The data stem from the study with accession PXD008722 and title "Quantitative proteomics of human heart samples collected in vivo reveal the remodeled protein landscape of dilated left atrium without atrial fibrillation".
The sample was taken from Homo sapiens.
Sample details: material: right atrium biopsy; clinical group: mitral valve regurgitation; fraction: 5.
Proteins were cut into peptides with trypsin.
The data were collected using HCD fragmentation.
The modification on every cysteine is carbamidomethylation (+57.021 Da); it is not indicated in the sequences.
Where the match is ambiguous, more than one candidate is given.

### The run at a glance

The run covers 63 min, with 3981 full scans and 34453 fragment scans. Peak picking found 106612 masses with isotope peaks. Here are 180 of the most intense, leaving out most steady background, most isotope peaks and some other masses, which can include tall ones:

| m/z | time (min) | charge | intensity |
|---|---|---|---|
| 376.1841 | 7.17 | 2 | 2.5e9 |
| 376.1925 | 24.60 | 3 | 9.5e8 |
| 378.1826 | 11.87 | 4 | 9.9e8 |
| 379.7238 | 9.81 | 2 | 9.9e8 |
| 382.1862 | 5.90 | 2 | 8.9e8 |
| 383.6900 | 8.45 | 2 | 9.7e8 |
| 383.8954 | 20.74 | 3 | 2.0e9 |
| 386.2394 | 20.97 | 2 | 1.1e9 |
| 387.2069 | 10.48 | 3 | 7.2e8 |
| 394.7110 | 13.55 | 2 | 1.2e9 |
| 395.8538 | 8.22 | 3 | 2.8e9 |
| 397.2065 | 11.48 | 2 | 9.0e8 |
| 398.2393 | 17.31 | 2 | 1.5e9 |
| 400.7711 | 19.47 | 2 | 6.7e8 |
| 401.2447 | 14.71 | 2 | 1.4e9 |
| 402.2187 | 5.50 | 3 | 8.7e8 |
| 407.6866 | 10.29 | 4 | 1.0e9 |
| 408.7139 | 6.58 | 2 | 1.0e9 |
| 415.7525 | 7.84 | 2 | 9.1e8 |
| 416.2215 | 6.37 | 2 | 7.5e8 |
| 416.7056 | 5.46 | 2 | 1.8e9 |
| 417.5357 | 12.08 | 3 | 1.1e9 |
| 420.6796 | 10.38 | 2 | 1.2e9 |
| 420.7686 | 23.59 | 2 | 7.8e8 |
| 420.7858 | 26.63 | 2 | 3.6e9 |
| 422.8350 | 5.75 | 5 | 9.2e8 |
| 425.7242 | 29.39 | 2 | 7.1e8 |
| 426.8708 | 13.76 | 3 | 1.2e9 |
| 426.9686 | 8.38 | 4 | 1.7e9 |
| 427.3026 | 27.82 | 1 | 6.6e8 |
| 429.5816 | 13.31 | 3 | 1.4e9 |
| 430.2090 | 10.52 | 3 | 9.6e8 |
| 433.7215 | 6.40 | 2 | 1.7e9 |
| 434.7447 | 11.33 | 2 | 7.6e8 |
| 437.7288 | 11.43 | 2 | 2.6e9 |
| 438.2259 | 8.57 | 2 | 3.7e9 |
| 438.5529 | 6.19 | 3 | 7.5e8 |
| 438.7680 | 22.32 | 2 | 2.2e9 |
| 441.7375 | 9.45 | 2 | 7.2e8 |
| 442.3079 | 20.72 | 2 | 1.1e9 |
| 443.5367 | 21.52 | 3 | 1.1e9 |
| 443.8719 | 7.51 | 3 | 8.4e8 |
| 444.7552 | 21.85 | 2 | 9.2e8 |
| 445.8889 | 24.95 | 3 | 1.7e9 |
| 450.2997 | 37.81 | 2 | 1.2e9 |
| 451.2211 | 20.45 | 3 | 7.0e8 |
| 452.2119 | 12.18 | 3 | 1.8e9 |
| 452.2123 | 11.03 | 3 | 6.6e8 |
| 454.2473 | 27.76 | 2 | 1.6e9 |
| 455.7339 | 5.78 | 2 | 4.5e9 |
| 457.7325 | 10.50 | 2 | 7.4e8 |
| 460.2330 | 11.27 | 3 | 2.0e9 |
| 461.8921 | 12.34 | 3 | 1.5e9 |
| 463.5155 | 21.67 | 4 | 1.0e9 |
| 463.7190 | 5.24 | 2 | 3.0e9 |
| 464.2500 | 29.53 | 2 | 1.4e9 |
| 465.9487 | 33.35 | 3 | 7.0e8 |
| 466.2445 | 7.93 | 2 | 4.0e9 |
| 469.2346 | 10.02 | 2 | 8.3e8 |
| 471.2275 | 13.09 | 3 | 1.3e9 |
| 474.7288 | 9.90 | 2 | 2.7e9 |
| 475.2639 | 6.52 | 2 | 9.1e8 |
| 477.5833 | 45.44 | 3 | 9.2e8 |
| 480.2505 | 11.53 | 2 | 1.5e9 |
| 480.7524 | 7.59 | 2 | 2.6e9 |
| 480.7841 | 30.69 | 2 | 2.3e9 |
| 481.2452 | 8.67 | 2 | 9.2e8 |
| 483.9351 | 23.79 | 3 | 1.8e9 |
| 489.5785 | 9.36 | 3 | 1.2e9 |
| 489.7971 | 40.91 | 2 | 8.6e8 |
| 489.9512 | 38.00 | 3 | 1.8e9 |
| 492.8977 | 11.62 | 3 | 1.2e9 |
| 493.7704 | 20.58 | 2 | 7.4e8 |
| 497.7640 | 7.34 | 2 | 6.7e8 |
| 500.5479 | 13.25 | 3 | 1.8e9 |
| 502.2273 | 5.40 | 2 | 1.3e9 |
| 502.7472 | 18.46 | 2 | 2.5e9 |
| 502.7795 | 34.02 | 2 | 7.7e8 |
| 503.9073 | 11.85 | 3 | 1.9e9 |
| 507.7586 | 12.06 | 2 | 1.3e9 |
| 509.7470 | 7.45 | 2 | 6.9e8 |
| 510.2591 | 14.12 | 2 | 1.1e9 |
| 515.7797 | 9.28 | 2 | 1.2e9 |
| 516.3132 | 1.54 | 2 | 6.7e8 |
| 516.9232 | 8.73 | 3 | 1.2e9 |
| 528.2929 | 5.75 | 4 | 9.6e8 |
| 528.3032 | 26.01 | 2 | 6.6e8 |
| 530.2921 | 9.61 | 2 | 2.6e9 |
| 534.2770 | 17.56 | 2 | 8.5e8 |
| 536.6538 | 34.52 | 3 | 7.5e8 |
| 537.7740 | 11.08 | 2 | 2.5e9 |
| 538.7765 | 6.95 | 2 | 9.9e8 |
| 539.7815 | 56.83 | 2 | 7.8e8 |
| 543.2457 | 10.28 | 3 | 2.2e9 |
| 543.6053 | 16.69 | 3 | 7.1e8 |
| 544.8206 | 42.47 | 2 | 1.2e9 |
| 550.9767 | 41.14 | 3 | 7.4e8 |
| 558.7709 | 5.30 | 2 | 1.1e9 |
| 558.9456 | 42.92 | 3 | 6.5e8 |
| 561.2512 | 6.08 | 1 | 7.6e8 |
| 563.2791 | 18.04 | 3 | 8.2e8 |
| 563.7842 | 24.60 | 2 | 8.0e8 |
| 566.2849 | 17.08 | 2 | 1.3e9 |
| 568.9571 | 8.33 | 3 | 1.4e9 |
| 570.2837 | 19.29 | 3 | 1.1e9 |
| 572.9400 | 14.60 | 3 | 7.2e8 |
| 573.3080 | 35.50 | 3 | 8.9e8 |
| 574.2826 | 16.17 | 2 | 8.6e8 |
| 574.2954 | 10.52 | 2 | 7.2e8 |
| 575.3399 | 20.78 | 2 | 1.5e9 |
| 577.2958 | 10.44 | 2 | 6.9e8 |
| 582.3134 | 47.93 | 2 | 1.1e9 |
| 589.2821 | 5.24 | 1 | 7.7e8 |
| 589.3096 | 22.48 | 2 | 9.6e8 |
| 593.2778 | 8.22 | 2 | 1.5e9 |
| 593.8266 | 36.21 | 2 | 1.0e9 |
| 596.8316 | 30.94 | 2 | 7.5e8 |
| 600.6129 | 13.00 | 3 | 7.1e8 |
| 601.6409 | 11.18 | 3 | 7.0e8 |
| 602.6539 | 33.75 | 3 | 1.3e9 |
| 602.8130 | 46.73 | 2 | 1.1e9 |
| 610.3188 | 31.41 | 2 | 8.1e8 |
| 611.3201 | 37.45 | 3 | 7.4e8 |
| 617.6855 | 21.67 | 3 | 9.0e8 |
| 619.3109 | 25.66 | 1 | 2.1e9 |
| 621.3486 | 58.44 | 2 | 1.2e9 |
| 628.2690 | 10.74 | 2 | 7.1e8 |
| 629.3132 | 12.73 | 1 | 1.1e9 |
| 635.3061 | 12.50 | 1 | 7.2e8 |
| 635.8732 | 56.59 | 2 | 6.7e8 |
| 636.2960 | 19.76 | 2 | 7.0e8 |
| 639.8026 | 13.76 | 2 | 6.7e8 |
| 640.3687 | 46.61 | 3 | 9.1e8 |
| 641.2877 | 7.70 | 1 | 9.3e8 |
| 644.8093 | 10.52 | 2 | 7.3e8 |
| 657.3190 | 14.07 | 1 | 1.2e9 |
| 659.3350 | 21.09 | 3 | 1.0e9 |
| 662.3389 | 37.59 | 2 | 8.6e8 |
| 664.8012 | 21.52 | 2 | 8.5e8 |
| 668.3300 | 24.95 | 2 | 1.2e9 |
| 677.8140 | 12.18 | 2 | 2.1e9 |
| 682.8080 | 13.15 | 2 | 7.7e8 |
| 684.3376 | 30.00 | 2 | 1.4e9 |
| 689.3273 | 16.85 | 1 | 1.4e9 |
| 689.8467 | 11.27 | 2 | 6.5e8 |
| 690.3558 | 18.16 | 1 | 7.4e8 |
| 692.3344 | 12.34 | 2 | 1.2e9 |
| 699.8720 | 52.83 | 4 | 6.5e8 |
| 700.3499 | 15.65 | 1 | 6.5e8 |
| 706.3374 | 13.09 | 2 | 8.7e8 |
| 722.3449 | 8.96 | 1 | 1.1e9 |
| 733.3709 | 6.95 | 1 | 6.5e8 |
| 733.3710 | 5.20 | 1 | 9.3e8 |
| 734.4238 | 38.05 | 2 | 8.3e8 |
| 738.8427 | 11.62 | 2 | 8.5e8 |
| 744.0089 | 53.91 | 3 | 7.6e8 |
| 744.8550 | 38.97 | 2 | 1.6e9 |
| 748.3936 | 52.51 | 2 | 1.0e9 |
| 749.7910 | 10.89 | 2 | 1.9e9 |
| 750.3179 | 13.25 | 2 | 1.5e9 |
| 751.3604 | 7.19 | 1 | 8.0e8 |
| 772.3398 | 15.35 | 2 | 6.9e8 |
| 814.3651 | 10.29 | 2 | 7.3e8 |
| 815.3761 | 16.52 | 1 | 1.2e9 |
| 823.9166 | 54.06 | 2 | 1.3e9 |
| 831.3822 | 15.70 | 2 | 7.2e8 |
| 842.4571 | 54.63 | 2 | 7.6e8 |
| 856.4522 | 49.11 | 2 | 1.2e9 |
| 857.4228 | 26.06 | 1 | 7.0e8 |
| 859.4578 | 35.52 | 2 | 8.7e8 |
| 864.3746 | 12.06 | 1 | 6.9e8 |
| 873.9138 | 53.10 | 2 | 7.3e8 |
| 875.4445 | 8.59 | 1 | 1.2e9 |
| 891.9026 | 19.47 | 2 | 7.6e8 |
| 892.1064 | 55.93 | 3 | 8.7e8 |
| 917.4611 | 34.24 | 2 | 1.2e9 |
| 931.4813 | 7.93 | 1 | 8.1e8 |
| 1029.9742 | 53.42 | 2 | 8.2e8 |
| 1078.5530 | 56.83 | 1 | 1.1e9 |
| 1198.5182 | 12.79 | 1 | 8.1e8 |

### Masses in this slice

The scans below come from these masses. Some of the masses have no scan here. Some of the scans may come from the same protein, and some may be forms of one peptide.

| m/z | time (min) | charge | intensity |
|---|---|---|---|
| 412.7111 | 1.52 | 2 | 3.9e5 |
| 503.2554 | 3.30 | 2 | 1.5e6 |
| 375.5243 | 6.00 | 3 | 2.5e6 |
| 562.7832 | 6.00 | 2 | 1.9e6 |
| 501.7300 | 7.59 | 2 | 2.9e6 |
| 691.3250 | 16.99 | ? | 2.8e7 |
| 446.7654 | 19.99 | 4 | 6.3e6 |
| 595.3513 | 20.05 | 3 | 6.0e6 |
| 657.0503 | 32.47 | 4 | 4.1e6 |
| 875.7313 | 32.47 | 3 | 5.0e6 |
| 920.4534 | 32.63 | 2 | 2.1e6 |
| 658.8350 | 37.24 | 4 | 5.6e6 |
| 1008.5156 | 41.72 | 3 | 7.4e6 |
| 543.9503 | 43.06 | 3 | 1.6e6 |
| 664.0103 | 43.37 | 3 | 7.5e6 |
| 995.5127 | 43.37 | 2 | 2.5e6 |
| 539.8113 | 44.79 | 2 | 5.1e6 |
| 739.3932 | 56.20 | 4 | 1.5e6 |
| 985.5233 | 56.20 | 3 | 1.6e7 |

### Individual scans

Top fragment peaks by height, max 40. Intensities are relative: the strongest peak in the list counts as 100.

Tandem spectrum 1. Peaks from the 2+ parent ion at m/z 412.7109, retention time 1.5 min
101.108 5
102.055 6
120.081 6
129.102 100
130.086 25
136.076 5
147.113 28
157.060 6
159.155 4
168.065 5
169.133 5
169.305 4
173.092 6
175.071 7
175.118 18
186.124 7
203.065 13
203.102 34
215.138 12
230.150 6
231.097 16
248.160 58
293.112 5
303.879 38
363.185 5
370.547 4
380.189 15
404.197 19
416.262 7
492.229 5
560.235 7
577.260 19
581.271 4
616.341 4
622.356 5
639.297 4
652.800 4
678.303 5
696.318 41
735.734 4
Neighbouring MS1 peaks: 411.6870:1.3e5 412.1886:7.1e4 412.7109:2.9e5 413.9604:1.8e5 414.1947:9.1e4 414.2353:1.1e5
Ranking:
  KGFEDTK	0.99
From: Nebulin-related-anchoring protein (NRAP, Q86VF7)
Fragment annotation: 101.108 a1; 102.055 E immonium; 120.081 F immonium; 129.102 y1-H2O; 130.086 y1-NH3; 147.113 y1; 186.124 b2; 230.150 y2-H2O; 248.160 y2; 363.185 y3; 404.197 prec-NH3^2+; 492.229 y4; 560.235 b5-NH3; 577.260 b5; 639.297 y5; 678.303 b6; 696.318 y6

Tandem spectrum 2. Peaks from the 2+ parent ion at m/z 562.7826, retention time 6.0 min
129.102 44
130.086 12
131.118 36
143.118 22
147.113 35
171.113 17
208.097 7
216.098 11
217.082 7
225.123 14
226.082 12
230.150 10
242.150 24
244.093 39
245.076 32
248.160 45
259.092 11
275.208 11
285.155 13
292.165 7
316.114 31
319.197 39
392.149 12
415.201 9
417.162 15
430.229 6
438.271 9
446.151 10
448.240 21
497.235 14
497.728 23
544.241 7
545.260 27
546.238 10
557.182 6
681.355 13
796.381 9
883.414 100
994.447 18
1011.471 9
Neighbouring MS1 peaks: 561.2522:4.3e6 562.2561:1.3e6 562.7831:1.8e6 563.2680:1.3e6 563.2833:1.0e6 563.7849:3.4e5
Ranking:
  LQSDNEYKK	0.99
From: Nebulin-related-anchoring protein (NRAP, Q86VF7)
Fragment annotation: 129.102 y1-H2O; 130.086 y1-NH3; 147.113 y1; 225.123 b2-NH3; 242.150 b2; 275.208 y2; 438.271 y3; 446.151 int SDNE; 497.235 y8-H2O^2+; 497.728 y8-NH3^2+; 681.355 y5; 796.381 y6; 883.414 y7; 994.447 y8-NH3; 1011.471 y8

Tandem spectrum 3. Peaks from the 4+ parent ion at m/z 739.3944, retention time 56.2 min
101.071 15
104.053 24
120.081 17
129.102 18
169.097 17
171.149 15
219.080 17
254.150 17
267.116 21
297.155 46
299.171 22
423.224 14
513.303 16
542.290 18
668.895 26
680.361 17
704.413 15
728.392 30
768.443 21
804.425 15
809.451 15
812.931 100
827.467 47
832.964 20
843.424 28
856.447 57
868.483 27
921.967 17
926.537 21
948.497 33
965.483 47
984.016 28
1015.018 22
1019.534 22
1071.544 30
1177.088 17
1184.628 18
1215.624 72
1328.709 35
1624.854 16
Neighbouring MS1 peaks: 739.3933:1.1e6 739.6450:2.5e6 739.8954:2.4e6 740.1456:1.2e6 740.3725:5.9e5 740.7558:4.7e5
Ranking:
  ISALQSAGVVVSMSPAQLGTTIYKEFEK	0.90
From: Succinate--CoA ligase [ADP/GDP-forming] subunit alpha, mitochondrial (SUCLG1, P53597)
Fragment annotation: 101.071 Q immonium; 104.053 M immonium; 120.081 F immonium; 129.102 y1-H2O; 169.097 int PA; 219.080 int SM; 254.150 b3-H2O; 297.155 int PAQ; 299.171 int QLG; 423.224 y3; 513.303 b5; 542.290 y14^3+; 680.361 y5; 728.392 b8; 804.425 y14-NH3^2+; 809.451 b9-H2O; 812.931 y14^2+; 827.467 b9; 843.424 y6; 856.447 y15^2+; 921.967 y16^2+; 926.537 b10; 965.483 y17^2+; 1015.018 y18^2+; 1215.624 y10; 1328.709 y11; 1624.854 y14

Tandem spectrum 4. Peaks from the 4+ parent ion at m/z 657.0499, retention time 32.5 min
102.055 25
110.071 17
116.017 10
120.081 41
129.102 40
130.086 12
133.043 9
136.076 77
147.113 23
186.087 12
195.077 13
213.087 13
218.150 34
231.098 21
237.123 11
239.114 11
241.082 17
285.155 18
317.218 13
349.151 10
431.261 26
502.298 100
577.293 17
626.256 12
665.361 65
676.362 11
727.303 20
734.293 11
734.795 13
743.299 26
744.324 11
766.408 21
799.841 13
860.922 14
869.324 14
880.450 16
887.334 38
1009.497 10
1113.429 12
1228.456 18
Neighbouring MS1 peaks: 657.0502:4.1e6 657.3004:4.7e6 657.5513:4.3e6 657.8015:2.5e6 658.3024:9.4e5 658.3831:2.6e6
Ranking:
  EEFTHTCPEDKEIENTYANVAK	0.90
From: Chloride intracellular channel protein 2 (CLIC2, O15247)
Fragment annotation: 102.055 a1; 110.071 H immonium; 120.081 F immonium; 129.102 y1-H2O; 130.086 y1-NH3; 133.043 C(cam) immonium; 136.076 Y immonium; 147.113 y1; 186.087 int AN; 218.150 y2; 231.098 a2; 239.114 int TH; 241.082 b2-H2O; 285.155 int ANV; 317.218 y3; 349.151 int YAN; 431.261 y4; 502.298 y5; 626.256 b5-H2O; 665.361 y6; 727.303 b6-H2O; 743.299 b12-H2O^2+; 766.408 y7; 799.841 b13-H2O^2+; 860.922 y15^2+; 880.450 y8; 887.334 b7-H2O; 1009.497 y9; 1113.429 b9-H2O; 1228.456 b10-H2O

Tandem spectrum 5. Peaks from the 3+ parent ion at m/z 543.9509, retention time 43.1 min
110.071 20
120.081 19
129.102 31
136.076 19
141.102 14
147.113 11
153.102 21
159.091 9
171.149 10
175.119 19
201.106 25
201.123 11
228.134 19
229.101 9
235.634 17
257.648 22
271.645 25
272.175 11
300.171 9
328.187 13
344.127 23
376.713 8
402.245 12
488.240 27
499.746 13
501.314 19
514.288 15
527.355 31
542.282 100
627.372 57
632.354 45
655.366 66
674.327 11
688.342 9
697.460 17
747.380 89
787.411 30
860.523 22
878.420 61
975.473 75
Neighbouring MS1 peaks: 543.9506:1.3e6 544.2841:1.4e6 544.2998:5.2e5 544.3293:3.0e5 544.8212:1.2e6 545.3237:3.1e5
Ranking:
  TRFHLPMDMVNIR	0.99
From: Nebulin-related-anchoring protein (NRAP, Q86VF7)
Fragment annotation: 110.071 H immonium; 120.081 F immonium; 175.119 y1; 201.106 int PM-CO; 228.134 int NI; 229.101 int PM; 271.645 b4^2+; 328.187 b5^2+; 344.127 int PMD; 376.713 b6^2+; 402.245 y3; 488.240 y8^2+; 499.746 b8^2+; 501.314 y4; 514.288 a4; 542.282 b4; 627.372 a5; 632.354 y5; 655.366 b5; 747.380 y6; 878.420 y7; 975.473 y8

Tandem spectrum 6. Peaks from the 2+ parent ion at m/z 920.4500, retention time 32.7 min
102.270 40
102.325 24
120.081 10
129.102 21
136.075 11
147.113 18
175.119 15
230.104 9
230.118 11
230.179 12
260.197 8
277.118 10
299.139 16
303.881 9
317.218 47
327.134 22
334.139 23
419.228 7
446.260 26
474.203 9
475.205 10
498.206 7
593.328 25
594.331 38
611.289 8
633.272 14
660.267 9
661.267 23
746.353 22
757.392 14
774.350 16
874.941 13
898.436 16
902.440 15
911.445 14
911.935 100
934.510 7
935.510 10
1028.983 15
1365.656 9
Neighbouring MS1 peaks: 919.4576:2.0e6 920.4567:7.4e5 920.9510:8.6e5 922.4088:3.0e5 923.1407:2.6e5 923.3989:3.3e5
Ranking:
  RICVQNSTFSATWNR	0.60
From: Large ribosomal subunit protein mL37 (MRPL37, Q9BZE1), if the peptide is right
Fragment annotation: 120.081 F immonium; 175.119 y1; 911.445 prec-H2O^2+; 911.935 prec-NH3^2+; 1365.656 b12

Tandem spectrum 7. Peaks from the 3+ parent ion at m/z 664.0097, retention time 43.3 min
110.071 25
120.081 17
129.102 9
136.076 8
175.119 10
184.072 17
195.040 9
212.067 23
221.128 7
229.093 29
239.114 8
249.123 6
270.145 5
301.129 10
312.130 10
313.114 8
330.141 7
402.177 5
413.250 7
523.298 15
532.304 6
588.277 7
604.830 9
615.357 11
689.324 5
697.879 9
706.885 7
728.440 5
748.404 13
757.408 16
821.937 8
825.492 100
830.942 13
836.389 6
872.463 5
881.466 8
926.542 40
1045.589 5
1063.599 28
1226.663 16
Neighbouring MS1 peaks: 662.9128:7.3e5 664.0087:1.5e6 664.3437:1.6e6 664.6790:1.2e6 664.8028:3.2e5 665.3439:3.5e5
Ranking:
  NNTFTSVYHTPLNLNVR	0.99
From: Nebulin-related-anchoring protein (NRAP, Q86VF7)
Fragment annotation: 110.071 H immonium; 120.081 F immonium; 136.076 Y immonium; 175.119 y1; 212.067 b2-NH3; 221.128 int TF-CO; 229.093 b2; 239.114 int HT; 249.123 int TF; 301.129 int YH; 312.130 b3-H2O; 313.114 b3-NH3; 330.141 b3; 402.177 int YHT; 413.250 y7^2+; 523.298 y9-H2O^2+; 532.304 y9^2+; 604.830 y10-H2O^2+; 615.357 y5; 697.879 y12-H2O^2+; 706.885 y12^2+; 728.440 y6; 748.404 y13-H2O^2+; 757.408 y13^2+; 821.937 y14-H2O^2+; 825.492 y7; 830.942 y14^2+; 872.463 y15-H2O^2+; 881.466 y15^2+; 926.542 y8; 1045.589 y9-H2O; 1063.599 y9; 1226.663 y10

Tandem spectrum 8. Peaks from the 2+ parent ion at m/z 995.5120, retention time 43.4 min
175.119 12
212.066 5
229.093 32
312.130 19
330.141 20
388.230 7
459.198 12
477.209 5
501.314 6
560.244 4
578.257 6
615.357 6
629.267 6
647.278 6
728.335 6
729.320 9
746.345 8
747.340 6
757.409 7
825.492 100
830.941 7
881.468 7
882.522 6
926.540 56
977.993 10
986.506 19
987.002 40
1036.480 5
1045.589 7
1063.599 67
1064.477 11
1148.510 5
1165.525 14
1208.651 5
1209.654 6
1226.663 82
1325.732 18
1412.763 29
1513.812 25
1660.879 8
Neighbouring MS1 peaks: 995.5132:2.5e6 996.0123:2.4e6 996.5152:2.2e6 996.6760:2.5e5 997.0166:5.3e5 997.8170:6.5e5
Same neutral mass as scan 7, in a different charge state and at about the same time. The peaks in common include scan 7's y5, y7, y8, y9, y10, y13^2+, y14^2+ and y15^2+.
Ranking:
  NNTFTSVYHTPLNLNVR	0.99
From: Nebulin-related-anchoring protein (NRAP, Q86VF7)
Fragment annotation: 175.119 y1; 212.066 b2-NH3; 229.093 b2; 312.130 b3-H2O; 330.141 b3; 388.230 y3; 459.198 b4-H2O; 477.209 b4; 501.314 y4; 560.244 b5-H2O; 578.257 b5; 615.357 y5; 647.278 b6-H2O; 746.345 b7-H2O; 757.409 y13^2+; 825.492 y7; 830.941 y14^2+; 881.468 y15^2+; 926.540 y8; 986.506 prec-H2O^2+; 987.002 prec-NH3^2+; 1036.480 a9; 1045.589 y9-H2O; 1063.599 y9; 1064.477 b9; 1165.525 b10; 1208.651 y10-H2O; 1209.654 y10-H2O 13C; 1226.663 y10; 1325.732 y11; 1412.763 y12; 1513.812 y13; 1660.879 y14

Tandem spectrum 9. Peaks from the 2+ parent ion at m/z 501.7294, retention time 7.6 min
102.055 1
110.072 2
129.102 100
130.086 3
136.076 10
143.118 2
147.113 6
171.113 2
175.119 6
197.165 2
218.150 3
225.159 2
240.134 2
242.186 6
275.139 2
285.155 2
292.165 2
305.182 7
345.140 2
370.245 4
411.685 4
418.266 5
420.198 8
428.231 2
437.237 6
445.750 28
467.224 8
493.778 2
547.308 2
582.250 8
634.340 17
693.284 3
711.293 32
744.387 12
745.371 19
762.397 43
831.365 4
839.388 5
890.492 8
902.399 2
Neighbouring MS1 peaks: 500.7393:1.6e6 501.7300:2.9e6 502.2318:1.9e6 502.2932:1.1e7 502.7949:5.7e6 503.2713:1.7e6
Ranking:
  YKEDYER	0.99
From: Nebulin-related-anchoring protein (NRAP, Q86VF7)
Fragment annotation: 102.055 E immonium; 136.076 Y immonium; 175.119 y1; 275.139 b2-NH3; 292.165 b2; 411.685 y6-NH3^2+; 420.198 y6^2+; 467.224 y3; 582.250 y4; 693.284 y5-H2O; 711.293 y5; 839.388 y6
Apparently also in the isolation window: IKQSELSAK (2+, m/z 502.29): 147.113 y1; 218.150 y2; 242.186 b2; 305.182 y3; 370.245 b3; 418.266 y4; 547.308 y5; 634.340 y6; 762.397 y7; 890.492 y8

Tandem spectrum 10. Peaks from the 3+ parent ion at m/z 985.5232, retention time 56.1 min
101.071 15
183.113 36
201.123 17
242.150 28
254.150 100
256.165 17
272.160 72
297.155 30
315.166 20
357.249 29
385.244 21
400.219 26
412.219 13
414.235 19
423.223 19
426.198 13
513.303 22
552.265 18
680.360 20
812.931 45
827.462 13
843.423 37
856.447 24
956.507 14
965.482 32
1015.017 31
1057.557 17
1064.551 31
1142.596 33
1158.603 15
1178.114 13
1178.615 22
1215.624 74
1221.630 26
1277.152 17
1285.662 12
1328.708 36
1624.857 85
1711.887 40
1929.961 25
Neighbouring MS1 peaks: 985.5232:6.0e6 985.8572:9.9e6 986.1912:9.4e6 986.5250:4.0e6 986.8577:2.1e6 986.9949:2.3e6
Same neutral mass as scan 3, at another charge and at about the same time. Shared peaks include that scan's y6, y10, y11, y14, y14^2+, y15^2+, y17^2+ and y18^2+.
Ranking:
  ISALQSAGVVVSMSPAQLGTTIYKEFEK	0.99
From: Succinate--CoA ligase [ADP/GDP-forming] subunit alpha, mitochondrial (SUCLG1, P53597)
Fragment annotation: 101.071 Q immonium; 183.113 b2-H2O; 201.123 b2; 242.150 int LQ; 254.150 b3-H2O; 256.165 int GVV; 272.160 b3; 297.155 int PAQ; 315.166 int SAGV; 357.249 a4; 385.244 b4; 400.219 int SALQ; 423.223 y3; 513.303 b5; 552.265 y4; 680.360 y5; 812.931 y14^2+; 827.462 b9; 843.423 y6; 856.447 y15^2+; 956.507 y7; 965.482 y17^2+; 1015.017 y18^2+; 1057.557 y8; 1064.551 y19^2+; 1142.596 y21^2+; 1158.603 y9; 1178.114 y22^2+; 1178.615 y22^2+ 13C; 1215.624 y10; 1221.630 y23^2+; 1277.152 y24-NH3^2+; 1285.662 y24^2+; 1328.708 y11; 1624.857 y14; 1711.887 y15; 1929.961 y17

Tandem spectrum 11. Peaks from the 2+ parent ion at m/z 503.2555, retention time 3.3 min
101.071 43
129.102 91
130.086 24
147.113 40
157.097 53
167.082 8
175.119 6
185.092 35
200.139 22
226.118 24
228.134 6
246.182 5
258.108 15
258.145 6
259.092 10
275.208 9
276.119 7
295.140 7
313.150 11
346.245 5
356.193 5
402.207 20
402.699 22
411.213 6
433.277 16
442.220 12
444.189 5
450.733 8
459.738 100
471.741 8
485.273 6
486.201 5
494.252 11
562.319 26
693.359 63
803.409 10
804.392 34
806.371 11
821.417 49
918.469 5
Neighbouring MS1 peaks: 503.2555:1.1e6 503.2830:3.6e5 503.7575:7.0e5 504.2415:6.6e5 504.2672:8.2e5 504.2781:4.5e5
Ranking:
  SPQMESAKK	0.99
From: Nebulin-related-anchoring protein (NRAP, Q86VF7)
Fragment annotation: 101.071 Q immonium; 129.102 y1-H2O; 130.086 y1-NH3; 147.113 y1; 157.097 a2; 167.082 b2-H2O; 185.092 b2; 200.139 int AK; 226.118 int PQ; 275.208 y2; 295.140 b3-H2O; 313.150 b3; 346.245 y3; 402.207 y7-H2O^2+; 402.699 y7-NH3^2+; 411.213 y7^2+; 433.277 y4; 444.189 b4; 450.733 y8-H2O^2+; 459.738 y8^2+; 486.201 int PQME; 494.252 prec-H2O^2+; 562.319 y5; 693.359 y6; 803.409 y7-H2O; 804.392 y7-NH3; 821.417 y7; 918.469 y8

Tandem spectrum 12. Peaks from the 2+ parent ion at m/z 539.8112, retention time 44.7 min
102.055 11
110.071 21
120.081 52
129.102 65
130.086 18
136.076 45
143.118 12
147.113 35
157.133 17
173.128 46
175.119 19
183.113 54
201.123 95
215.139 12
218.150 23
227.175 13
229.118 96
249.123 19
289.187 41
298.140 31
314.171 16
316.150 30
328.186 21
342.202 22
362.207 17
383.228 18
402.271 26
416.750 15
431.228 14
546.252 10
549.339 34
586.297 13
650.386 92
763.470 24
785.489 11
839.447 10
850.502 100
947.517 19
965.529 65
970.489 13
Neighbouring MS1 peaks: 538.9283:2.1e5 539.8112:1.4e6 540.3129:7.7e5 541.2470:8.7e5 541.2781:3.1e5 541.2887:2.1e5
Ranking:
  LDSLTFLAAK	0.99
From: Nebulin-related-anchoring protein (NRAP, Q86VF7)
Fragment annotation: 120.081 F immonium; 129.102 y1-H2O; 130.086 y1-NH3; 147.113 y1; 201.123 a2; 215.139 int LT; 218.150 y2; 229.118 b2; 249.123 int TF; 289.187 y3; 298.140 b3-H2O; 316.150 b3; 362.207 int LTF; 402.271 y4; 416.750 y8-H2O^2+; 549.339 y5; 650.386 y6; 763.470 y7; 850.502 y8; 947.517 y9-H2O; 965.529 y9

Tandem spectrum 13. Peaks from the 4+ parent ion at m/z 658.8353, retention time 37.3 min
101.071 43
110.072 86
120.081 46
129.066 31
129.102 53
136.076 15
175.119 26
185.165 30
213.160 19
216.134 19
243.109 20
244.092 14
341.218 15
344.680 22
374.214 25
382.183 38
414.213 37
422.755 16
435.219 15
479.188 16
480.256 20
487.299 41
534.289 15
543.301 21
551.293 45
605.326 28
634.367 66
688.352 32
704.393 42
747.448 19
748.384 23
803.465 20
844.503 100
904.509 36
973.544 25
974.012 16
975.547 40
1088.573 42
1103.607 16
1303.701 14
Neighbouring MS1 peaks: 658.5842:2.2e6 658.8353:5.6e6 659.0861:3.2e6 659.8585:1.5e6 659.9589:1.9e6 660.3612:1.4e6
Ranking:
  AGNEQSVHQYTISKDEPLFLQAR isolated at M+1	0.98
From: Nebulin-related-anchoring protein (NRAP, Q86VF7)
Fragment annotation: 101.071 a2; 110.072 H immonium; 120.081 F immonium; 129.066 b2; 136.076 Y immonium; 175.119 y1; 216.134 int SK; 243.109 b3; 244.092 int NE; 374.214 y3; 422.755 y7^2+; 487.299 y4; 634.367 y5; 747.448 y6; 844.503 y7; 973.544 y8; 1088.573 y9; 1303.701 y11

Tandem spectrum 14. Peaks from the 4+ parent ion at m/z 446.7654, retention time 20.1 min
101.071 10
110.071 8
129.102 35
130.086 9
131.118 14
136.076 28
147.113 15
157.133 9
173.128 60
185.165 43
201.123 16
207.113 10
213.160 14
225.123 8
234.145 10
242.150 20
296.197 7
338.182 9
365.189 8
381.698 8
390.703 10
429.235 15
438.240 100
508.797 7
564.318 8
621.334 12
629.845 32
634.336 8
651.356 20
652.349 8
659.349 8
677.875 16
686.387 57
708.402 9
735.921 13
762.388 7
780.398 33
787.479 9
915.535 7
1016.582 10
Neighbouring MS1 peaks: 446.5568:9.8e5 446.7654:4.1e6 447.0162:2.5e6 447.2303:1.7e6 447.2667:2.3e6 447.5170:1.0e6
Ranking:
  VLTVINQTQKENLRK	0.99
From: Large ribosomal subunit protein uL29 (RPL35, P42766)
Fragment annotation: 101.071 Q immonium; 129.102 y1-H2O; 130.086 y1-NH3; 147.113 y1; 185.165 a2; 213.160 b2; 296.197 b3-H2O; 508.797 y8^2+; 621.334 y10-NH3^2+; 629.845 y10^2+; 677.875 y11-NH3^2+; 686.387 y11^2+; 735.921 y12^2+; 787.479 y6; 915.535 y7; 1016.582 y8

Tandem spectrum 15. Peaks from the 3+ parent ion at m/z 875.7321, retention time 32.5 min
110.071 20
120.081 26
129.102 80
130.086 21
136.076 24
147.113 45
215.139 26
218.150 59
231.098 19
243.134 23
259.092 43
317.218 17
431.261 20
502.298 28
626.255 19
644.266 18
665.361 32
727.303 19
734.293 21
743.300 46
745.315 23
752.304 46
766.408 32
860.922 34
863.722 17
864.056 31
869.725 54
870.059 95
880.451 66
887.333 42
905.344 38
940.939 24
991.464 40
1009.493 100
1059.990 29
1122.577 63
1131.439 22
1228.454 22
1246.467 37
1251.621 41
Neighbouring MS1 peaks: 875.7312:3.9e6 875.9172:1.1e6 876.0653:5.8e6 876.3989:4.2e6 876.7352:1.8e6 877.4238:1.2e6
Same neutral mass as scan 4, in a different charge state and at about the same time. Shared peaks include that scan's y3, y4, y5, y6, y7, y8, y9 and y15^2+.
Ranking:
  EEFTHTCPEDKEIENTYANVAK	0.99
From: Chloride intracellular channel protein 2 (CLIC2, O15247)
Fragment annotation: 110.071 H immonium; 120.081 F immonium; 129.102 y1-H2O; 130.086 y1-NH3; 136.076 Y immonium; 147.113 y1; 215.139 int EI-CO; 218.150 y2; 231.098 a2; 243.134 int EI; 259.092 b2; 317.218 y3; 431.261 y4; 502.298 y5; 626.255 b5-H2O; 644.266 b5; 665.361 y6; 727.303 b6-H2O; 743.300 b12-H2O^2+; 745.315 b6; 752.304 b12^2+; 766.408 y7; 860.922 y15^2+; 869.725 prec-H2O^3+; 870.059 prec-NH3^3+; 880.451 y8; 887.333 b7-H2O; 905.344 b7; 940.939 y16^2+; 991.464 y17^2+; 1009.493 y9; 1059.990 y18^2+; 1122.577 y10; 1131.439 b9; 1228.454 b10-H2O; 1246.467 b10; 1251.621 y11

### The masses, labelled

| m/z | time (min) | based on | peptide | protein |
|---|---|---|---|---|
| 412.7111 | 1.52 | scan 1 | KGFEDTK | NRAP |
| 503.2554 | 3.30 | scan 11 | SPQMESAKK | NRAP |
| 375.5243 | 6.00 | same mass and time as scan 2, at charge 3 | LQSDNEYKK | NRAP |
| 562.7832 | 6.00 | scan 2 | LQSDNEYKK | NRAP |
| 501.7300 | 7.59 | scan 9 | YKEDYER | NRAP |
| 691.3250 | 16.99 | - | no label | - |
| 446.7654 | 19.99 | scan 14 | VLTVINQTQKENLRK | RPL35 |
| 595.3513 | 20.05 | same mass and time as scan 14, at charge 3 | VLTVINQTQKENLRK | RPL35 |
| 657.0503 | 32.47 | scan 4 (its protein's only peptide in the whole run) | EEFTHTCPEDKEIENTYANVAK | CLIC2 (rests on one peptide) |
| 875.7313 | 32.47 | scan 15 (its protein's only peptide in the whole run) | EEFTHTCPEDKEIENTYANVAK | CLIC2 (rests on one peptide) |
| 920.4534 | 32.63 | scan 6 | RICVQNSTFSATWNR (uncertain) | MRPL37, if the peptide is right |
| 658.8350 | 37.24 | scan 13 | AGNEQSVHQYTISKDEPLFLQAR isolated at M+1 | NRAP |
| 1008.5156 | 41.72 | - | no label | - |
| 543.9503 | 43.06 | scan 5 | TRFHLPMDMVNIR | NRAP |
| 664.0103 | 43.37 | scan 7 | NNTFTSVYHTPLNLNVR | NRAP |
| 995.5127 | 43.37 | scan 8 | NNTFTSVYHTPLNLNVR | NRAP |
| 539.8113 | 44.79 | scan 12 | LDSLTFLAAK | NRAP |
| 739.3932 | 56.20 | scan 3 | ISALQSAGVVVSMSPAQLGTTIYKEFEK | SUCLG1 |
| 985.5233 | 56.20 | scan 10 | ISALQSAGVVVSMSPAQLGTTIYKEFEK | SUCLG1 |

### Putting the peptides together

- Scans 1, 2, 5, 7, 8, 9, 11, 12 and 13: 8 peptides of Nebulin-related-anchoring protein (NRAP, Q86VF7). These scans cover residues 61-77, 626-638, 753-775, 802-811, 822-828, 862-868, 1429-1437 and 1583-1591 of its 1730 residues.